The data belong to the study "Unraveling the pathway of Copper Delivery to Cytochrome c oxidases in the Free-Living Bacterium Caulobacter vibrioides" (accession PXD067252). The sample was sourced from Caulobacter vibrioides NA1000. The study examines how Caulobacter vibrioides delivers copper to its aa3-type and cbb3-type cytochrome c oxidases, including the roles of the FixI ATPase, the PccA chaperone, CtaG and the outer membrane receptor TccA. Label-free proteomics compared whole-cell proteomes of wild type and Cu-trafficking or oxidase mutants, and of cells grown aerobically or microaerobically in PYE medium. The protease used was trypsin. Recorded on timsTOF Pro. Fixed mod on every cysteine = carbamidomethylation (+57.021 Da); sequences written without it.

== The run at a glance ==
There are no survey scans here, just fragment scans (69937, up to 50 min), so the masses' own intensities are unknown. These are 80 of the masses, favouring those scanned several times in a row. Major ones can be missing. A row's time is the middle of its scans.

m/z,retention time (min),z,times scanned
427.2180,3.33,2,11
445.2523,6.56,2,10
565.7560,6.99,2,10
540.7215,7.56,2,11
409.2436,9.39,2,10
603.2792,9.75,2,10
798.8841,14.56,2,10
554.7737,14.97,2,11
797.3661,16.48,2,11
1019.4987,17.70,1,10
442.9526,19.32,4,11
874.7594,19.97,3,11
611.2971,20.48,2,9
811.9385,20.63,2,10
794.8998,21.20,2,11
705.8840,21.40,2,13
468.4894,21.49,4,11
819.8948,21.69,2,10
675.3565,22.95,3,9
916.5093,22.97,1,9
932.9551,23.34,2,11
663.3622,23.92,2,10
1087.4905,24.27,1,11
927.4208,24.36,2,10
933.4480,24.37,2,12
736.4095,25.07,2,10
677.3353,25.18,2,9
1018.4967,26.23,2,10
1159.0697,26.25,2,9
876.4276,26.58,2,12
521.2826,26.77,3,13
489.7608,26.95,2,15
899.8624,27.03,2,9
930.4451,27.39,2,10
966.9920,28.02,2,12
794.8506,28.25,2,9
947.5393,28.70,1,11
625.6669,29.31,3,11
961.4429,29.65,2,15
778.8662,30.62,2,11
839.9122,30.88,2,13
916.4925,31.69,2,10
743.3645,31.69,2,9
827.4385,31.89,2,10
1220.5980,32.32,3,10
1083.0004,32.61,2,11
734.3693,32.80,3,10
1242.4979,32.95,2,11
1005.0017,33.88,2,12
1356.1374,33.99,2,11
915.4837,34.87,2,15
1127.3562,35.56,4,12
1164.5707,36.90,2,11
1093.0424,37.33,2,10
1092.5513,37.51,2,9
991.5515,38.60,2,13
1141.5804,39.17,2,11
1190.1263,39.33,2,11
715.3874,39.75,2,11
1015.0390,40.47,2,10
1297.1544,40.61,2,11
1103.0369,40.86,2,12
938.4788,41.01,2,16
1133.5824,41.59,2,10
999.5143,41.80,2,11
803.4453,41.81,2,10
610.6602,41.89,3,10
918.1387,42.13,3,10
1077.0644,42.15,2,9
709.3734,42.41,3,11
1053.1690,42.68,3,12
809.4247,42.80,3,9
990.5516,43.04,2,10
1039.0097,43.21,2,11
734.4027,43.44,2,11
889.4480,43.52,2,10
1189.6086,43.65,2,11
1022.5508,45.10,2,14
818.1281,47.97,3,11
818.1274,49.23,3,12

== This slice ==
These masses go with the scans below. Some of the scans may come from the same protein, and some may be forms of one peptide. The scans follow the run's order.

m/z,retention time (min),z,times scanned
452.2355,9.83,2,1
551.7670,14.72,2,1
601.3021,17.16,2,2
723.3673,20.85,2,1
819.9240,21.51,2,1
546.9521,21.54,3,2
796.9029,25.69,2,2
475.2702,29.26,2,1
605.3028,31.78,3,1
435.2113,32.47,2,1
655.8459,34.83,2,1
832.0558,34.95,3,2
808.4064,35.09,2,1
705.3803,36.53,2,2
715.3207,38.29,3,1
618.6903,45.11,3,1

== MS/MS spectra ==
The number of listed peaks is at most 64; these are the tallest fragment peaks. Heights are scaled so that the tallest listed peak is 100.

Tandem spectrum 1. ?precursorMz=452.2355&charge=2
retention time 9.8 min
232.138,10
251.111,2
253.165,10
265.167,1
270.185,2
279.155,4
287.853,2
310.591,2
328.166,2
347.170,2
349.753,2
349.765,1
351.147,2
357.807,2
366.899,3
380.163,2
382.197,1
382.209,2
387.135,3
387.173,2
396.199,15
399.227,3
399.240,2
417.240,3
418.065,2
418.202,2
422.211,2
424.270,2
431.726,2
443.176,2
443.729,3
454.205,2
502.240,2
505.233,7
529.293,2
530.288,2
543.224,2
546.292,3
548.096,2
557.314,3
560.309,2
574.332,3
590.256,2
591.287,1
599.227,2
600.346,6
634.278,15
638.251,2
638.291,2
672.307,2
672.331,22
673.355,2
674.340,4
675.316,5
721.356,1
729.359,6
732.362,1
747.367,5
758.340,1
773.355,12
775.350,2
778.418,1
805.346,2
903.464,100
Best match: LRESADGR, probability 99%
Source protein: Localization factor PodJL (podJ, B8GXA0)
Marked peaks:
y2 232.138
b2-NH3 253.165
b5++ 279.155
y3 347.170
b3-NH3 382.209
y7-NH3++ 387.173
b3 399.240
y4 418.202
precursor-NH3++ 443.729
y5 505.233
b5 557.314
y6 634.278
b6 672.331
b7 729.359
y7-NH3 773.355
precursor 903.464

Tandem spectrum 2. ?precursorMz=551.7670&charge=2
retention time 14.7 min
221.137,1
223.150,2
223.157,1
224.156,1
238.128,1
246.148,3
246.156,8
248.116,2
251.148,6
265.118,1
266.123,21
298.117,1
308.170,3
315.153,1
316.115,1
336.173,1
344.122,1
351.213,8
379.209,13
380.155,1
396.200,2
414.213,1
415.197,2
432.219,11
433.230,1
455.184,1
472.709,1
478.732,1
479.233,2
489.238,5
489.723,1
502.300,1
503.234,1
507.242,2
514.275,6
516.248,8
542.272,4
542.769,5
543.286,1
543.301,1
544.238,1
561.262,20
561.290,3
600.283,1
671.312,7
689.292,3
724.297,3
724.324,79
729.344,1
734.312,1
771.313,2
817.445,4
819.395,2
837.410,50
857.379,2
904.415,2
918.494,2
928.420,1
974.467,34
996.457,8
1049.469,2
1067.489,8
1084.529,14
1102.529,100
Best match: AGHLYEGEAR, probability 99%
Source protein: Localization factor PodJL (podJ, B8GXA0)
Marked peaks:
int. HL-CO 223.157
a3 238.128
y2 246.156
b3-H2O 248.116
int. HL 251.148
b3 266.123
int. GHL 308.170
int. EGE 316.115
a4 351.213
b4 379.209
y4-H2O 414.213
y4-NH3 415.197
y4 432.219
y8-H2O++ 478.732
y9-H2O++ 507.242
a5 514.275
y9++ 516.248
b5 542.272
y5-NH3 544.238
y5 561.262
b6 671.312
y6 724.324
y7-H2O 819.395
y7 837.410
b8 857.379
b9 928.420
y8 974.467
precursor 1102.529

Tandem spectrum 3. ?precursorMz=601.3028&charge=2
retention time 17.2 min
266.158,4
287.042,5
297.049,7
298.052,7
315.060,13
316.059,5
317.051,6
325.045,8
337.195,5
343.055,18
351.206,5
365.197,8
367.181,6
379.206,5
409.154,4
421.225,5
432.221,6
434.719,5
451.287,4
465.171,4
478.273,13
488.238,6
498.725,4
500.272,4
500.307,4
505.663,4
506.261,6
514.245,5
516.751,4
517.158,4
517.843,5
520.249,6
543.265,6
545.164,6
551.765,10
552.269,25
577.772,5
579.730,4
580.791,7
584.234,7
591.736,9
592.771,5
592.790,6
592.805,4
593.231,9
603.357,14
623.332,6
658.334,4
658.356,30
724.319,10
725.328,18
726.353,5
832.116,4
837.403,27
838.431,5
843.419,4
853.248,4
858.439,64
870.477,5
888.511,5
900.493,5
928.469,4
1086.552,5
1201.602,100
Relative to scan 2, the neutral mass is about 99.07 Da heavier. Recurring here: scan 2's y4, y6 and y7. Shifted by that mass: scan 2's b3 to 365.197 (b4 here), b4 to 478.273 (b5 here).
Best match: VAGHLYEGEAR, probability 99%
Source protein: Localization factor PodJL (podJ, B8GXA0)
Marked peaks:
a4 337.195
b4 365.197
y4 432.221
b5 478.273
b10++ 514.245
y10-NH3++ 543.265
y10++ 551.765
precursor-NH3++ 592.790
b6-H2O 623.332
y6 724.319
y7 837.403

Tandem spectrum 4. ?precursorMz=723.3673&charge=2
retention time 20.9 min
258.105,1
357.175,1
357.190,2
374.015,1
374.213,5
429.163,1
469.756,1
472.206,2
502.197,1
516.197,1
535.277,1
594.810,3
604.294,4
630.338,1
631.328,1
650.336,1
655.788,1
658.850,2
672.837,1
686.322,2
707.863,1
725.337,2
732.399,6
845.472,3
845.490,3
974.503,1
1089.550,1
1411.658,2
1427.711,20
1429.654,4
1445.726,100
Best match: EGAVDELKTEQAR, probability 99%
Source protein: Localization factor PodJL (podJ, B8GXA0)
Marked peaks:
b3 258.105
b4 357.175
y3-NH3 357.190
y3 374.213
b5 472.206
y10++ 594.810
y5 604.294
y11++ 630.338
y12-NH3++ 650.336
y12++ 658.850
y6 732.399
y7 845.490
y9 1089.550
precursor 1445.726

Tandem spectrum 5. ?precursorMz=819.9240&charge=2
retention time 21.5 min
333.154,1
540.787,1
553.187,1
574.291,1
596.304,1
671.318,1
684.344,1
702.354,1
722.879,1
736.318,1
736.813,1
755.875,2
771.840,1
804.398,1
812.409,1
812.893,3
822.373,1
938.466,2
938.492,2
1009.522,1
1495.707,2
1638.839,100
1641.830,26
Best match: KLGEMAAHVQAAEQR, probability 90%
Source protein: Localization factor PodJL (podJ, B8GXA0)
Marked peaks:
y10++ 540.787
y5 574.291
b7-NH3 684.344
y6 702.354
y14++ 755.875
y8 938.492
y9 1009.522
precursor 1638.839

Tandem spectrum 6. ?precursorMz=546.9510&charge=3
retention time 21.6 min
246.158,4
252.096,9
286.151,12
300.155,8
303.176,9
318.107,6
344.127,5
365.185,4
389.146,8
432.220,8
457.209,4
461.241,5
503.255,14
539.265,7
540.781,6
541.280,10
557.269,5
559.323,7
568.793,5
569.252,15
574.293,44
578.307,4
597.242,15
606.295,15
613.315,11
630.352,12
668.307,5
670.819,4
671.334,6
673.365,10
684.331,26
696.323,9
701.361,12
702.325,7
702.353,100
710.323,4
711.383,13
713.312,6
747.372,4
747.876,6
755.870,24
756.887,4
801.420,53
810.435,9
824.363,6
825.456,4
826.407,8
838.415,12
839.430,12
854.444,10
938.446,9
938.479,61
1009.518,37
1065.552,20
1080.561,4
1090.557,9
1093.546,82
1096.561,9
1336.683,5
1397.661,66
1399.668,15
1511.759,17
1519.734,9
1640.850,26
The same neutral mass as scan 5, in a different charge state and at about the same time. Shared peaks include scan 5's y5, y6, y8, y9, y10++ and y14++.
Best match: KLGEMAAHVQAAEQR, probability 99%
Source protein: Localization factor PodJL (podJ, B8GXA0)
Marked peaks:
y2-NH3 286.151
int. LGE 300.155
y2 303.176
int. GEMA 389.146
y3 432.220
y4 503.255
y10++ 540.781
precursor-NH3+++ 541.280
y5-NH3 557.269
b11++ 568.793
y5 574.293
y11++ 606.295
y12++ 670.819
a7 673.365
b7-NH3 684.331
b7 701.361
y6 702.353
y14-NH3++ 747.372
y14-NH3++ M+1 747.876
y14++ 755.870
y7 801.420
b8 838.415
y8 938.479
y9 1009.518
b10 1065.552
y10 1080.561
b13 1336.683
y13 1397.661

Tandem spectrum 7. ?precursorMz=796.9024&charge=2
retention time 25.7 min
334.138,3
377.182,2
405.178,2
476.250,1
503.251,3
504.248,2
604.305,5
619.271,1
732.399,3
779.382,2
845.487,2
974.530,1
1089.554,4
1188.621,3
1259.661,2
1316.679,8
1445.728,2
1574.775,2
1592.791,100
Against scan 4, this peptide measures about 147.07 Da heavier. Recurring here: scan 4's y5, y6, y7 and y9. Moved by the same mass: that scan's b3 to 405.178 (b4 here), b4 to 504.248 (b5 here), b5 to 619.271 (b6 here).
Best match: FEGAVDELKTEQAR, probability 99%
Source protein: Localization factor PodJL (podJ, B8GXA0)
Marked peaks:
b3 334.138
a4 377.182
b4 405.178
a5 476.250
y4 503.251
b5 504.248
y5 604.305
b6 619.271
y6 732.399
y7 845.487
y8 974.530
y9 1089.554
y10 1188.621
y11 1259.661
y12 1316.679
y13 1445.728
precursor 1592.791

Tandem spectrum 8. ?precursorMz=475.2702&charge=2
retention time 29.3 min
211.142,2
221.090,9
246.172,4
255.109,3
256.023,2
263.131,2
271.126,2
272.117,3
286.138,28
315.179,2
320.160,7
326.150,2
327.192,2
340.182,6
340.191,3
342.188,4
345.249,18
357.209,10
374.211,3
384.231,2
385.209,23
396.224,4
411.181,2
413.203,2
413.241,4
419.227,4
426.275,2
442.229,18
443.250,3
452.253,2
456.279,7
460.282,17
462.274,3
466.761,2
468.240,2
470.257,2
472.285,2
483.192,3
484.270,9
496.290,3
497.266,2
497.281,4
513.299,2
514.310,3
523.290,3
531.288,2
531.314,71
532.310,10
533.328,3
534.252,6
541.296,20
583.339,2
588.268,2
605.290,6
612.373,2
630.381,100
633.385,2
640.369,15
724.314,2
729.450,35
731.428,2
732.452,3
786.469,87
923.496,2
Best match: YGVVADVVK, probability 99%
Source protein: Phosphomannomutase/phosphoglucomutase (CCNA_02347, A0A0H3CAF5)
Marked peaks:
b2 221.090
int. VAD 286.138
b3 320.160
y3 345.249
int. VVAD 385.209
b4 419.227
y4-NH3 443.250
y4 460.282
precursor-NH3++ 466.761
y5-H2O 513.299
y5 531.314
b6 605.290
y6-H2O 612.373
y6 630.381
y7 729.450
y8 786.469

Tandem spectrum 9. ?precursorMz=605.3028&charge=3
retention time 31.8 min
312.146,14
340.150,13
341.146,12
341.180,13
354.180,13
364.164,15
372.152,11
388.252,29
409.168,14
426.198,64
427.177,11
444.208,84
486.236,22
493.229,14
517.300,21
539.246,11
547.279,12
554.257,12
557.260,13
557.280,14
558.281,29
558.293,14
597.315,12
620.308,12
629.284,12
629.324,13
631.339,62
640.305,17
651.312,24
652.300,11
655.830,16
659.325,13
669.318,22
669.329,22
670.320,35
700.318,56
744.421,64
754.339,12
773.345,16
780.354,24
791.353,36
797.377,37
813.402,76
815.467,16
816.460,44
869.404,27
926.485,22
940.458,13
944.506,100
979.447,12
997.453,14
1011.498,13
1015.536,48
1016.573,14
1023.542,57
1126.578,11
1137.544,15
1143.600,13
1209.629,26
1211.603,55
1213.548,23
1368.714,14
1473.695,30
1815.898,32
Best match: ST[-18.0106]GLYATDPILAQHGCK, probability 50%; S[-18.0106]TGLYATDPILAQHGCK, probability 40%
The site of the modification is ambiguous.
Source protein: Phosphomannomutase/phosphoglucomutase (CCNA_02347, A0A0H3CAF5)
Marked peaks for the leading candidate:
b4 341.180
y3 364.164
b5-H2O 486.236
b6-H2O 557.280
y11++ 620.308
y5 629.284
y12++ 655.830
y6 700.318
b8-H2O 773.345
b8 791.353
y7 813.402
y8 926.485
y9 1023.542
y13 1473.695

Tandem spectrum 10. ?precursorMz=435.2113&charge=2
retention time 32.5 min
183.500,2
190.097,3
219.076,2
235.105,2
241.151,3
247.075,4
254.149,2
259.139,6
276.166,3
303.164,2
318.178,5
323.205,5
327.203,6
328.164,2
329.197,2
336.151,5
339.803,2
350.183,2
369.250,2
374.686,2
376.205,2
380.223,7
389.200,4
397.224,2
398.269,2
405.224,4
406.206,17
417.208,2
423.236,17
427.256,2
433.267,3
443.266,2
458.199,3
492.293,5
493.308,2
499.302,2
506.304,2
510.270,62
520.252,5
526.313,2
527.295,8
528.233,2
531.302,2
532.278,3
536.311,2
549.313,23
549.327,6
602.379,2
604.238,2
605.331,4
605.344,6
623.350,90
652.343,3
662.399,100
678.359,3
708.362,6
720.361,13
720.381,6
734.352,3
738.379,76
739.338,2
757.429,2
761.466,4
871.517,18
Best match: MDLSFTR, probability 99%
Source protein: Type 1 capsular polysaccharide biosynthesis protein J (CCNA_00433, A0A0H3C5W2)
Marked peaks:
a2 219.076
b2 247.075
y2-NH3 259.139
y2 276.166
y3-H2O 405.224
y3-NH3 406.206
y3 423.236
y4 510.270
y5-H2O 605.344
y5 623.350
y6-H2O 720.361
y6 738.379

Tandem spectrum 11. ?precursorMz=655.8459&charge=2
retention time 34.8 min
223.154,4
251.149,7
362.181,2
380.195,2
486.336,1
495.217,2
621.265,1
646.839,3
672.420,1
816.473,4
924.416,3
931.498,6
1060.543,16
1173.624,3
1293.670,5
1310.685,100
Best match: HLEDGSWVLVR, probability 99%
Source protein: Phosphomannomutase/phosphoglucomutase (CCNA_02347, A0A0H3CAF5)
Marked peaks:
a2 223.154
b2 251.149
b3-H2O 362.181
b3 380.195
y4 486.336
b4 495.217
b6-H2O 621.265
precursor-H2O++ 646.839
y5 672.420
y7 816.473
b8 924.416
y8 931.498
y9 1060.543
y10 1173.624
precursor 1310.685

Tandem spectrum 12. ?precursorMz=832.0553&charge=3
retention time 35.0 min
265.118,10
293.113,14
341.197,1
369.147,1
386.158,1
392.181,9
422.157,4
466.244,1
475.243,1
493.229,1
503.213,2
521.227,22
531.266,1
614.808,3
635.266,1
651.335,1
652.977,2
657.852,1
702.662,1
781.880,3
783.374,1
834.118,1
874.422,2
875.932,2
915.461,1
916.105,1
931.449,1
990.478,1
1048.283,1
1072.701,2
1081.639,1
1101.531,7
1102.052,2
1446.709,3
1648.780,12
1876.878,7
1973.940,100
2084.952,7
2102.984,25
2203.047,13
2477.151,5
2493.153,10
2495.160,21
Best match: YEVEPEVSDFAPAEPSRPMSTR, probability 90%
Source protein: Localization factor PodJL (podJ, B8GXA0)
Marked peaks:
a2 265.118
b2 293.113
b3 392.181
y8++ 466.244
a4 493.229
b4-H2O 503.213
b4 521.227
y11++ 614.808
y16++ 874.422
y20++ 1101.531
y13 1446.709
y15 1648.780
y17 1876.878
y18 1973.940
y19-H2O 2084.952
y19 2102.984

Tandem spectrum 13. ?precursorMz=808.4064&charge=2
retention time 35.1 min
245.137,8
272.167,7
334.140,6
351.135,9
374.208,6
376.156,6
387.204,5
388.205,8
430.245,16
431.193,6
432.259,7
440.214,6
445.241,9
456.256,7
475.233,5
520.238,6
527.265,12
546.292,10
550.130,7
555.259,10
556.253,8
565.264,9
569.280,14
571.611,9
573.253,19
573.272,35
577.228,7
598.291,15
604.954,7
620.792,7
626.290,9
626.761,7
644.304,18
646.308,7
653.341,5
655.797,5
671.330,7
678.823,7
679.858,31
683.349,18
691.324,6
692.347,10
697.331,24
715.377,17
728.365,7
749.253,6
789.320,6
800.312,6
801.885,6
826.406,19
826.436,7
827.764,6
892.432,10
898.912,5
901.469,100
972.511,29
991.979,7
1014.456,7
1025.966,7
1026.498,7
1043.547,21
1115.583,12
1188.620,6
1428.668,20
Best match: ADAPFAAAPISGDTVRG, probability 90%
Source protein: Type 1 capsular polysaccharide biosynthesis protein J (CCNA_00433, A0A0H3C5W2)
Marked peaks:
int. APFA 387.204
int. DAPF 431.193
y4 432.259
b6-H2O 555.259
b6 573.272
b7-H2O 626.290
b7 644.304
y14++ 679.858
b8-H2O 697.331
y15++ 715.377
y9 901.469
y10 972.511
y11 1043.547

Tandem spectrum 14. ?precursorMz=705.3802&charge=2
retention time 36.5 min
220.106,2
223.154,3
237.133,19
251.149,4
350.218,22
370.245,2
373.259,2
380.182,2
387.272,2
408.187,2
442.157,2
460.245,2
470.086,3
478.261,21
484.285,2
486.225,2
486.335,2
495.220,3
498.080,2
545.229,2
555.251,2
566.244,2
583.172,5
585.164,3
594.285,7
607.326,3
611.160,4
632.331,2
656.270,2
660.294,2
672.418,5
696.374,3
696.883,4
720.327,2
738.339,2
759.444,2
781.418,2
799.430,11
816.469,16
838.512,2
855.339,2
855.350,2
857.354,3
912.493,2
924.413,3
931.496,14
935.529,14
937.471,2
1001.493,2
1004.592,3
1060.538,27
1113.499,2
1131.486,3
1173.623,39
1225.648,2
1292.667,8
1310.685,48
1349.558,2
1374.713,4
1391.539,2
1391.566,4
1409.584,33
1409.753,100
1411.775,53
Relative to scan 11, this peptide measures about 99.07 Da heavier. Recurring here: scan 11's y4, y5, y7, y8, y9 and y10. Shifted by that mass: that scan's b2 to 350.218 (b3 here), b4 to 594.285 (b5 here).
Best match: VHLEDGSWVLVR, probability 99%
Source protein: Phosphomannomutase/phosphoglucomutase (CCNA_02347, A0A0H3CAF5)
Marked peaks:
int. HL-CO 223.154
b2 237.133
int. HL 251.149
b3 350.218
y3-NH3 370.245
y3 387.272
y4 486.335
int. HLED 495.220
b5 594.285
y5 672.418
precursor-H2O++ 696.374
b7-H2O 720.327
b7 738.339
y6 759.444
y7 816.469
b8 924.413
y8 931.496
y9 1060.538
y10 1173.623
y11-H2O 1292.667
y11 1310.685
precursor 1409.753

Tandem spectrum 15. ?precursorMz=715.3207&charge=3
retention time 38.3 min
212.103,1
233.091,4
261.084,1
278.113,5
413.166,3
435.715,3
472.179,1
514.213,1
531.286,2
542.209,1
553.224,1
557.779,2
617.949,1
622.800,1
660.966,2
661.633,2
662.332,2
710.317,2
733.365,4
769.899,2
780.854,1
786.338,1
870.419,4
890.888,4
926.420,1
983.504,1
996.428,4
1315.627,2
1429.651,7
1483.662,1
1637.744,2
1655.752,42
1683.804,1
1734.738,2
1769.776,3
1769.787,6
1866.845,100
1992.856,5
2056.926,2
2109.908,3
Best match: YNPNPEDAEMLHAMADAVR, probability 99%
Source protein: Phosphomannomutase/phosphoglucomutase (CCNA_02347, A0A0H3CAF5)
Marked peaks:
int. NP 212.103
b2-NH3 261.084
b2 278.113
int. PEDA 413.166
y8++ 435.715
b4-NH3 472.179
y5 531.286
int. PEDAE 542.209
int. PNPED 553.224
y10++ 557.779
y18+++ 660.966
y6 662.332
y7 733.365
y8 870.419
y9 983.504
y13 1429.651
y15-H2O 1637.744
y15 1655.752
y16 1769.787
y17 1866.845

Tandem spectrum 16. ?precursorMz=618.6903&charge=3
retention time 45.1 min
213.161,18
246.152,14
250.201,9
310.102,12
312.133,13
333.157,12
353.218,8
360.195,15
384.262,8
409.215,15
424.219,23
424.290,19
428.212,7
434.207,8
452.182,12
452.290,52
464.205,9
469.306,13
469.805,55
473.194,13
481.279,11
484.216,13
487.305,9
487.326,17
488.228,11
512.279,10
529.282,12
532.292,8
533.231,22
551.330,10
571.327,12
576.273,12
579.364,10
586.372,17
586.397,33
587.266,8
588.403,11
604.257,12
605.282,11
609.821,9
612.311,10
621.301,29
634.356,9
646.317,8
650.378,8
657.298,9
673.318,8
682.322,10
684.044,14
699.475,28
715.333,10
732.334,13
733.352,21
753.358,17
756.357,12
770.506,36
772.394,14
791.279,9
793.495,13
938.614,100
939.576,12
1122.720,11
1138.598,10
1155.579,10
Best match: AFGEGAAQLAPAALVVGIAK, probability 90%
Source protein: Short-chain fatty acids transporter (CCNA_00614, A0A0H3C552)
Marked peaks:
int. LAPA 353.218
y10++ 469.805
y5 487.326
b6 533.231
y6 586.397
y7 699.475
b8 732.334
y8 770.506
y10 938.614
y12 1122.720
b13 1155.579

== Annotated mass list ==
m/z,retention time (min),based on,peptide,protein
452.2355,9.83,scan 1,LRESADGR,podJ
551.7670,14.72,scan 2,AGHLYEGEAR,podJ
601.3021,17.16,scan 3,VAGHLYEGEAR,podJ
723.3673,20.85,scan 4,EGAVDELKTEQAR,podJ
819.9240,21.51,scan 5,KLGEMAAHVQAAEQR,podJ
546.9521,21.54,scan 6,KLGEMAAHVQAAEQR,podJ
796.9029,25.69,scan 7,FEGAVDELKTEQAR,podJ
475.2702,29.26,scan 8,YGVVADVVK,Phosphomannomutase/phosphoglucomutase (A0A0H3CAF5)
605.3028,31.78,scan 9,ST[-18.0106]GLYATDPILAQHGCK (site uncertain),Phosphomannomutase/phosphoglucomutase (A0A0H3CAF5)
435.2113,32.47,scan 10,MDLSFTR,Type 1 capsular polysaccharide biosynthesis protein J (A0A0H3C5W2)
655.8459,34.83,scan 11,HLEDGSWVLVR,Phosphomannomutase/phosphoglucomutase (A0A0H3CAF5)
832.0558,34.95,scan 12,YEVEPEVSDFAPAEPSRPMSTR,podJ
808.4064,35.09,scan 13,ADAPFAAAPISGDTVRG,Type 1 capsular polysaccharide biosynthesis protein J (A0A0H3C5W2)
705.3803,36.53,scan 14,VHLEDGSWVLVR,Phosphomannomutase/phosphoglucomutase (A0A0H3CAF5)
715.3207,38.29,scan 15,YNPNPEDAEMLHAMADAVR,Phosphomannomutase/phosphoglucomutase (A0A0H3CAF5)
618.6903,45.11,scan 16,AFGEGAAQLAPAALVVGIAK,Short-chain fatty acids transporter (A0A0H3C552)

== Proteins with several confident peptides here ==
- Scans 1, 2, 3, 4, 5, 6, 7 and 12: 7 peptides of Localization factor PodJL (podJ, B8GXA0). These scans cover residues 136-149, 180-190, 288-295, 302-316 and 560-581 of its 974 residues.
- Scans 8, 9, 11, 14 and 15: 5 peptides of Phosphomannomutase/phosphoglucomutase (CCNA_02347, A0A0H3CAF5). These scans cover residues 230-248, 303-319, 407-415 and 443-454 of its 498 residues.
- Scans 10 and 13: 2 peptides of Type 1 capsular polysaccharide biosynthesis protein J (CCNA_00433, A0A0H3C5W2). These scans cover residues 1-7 and 69-85 of its 85 residues.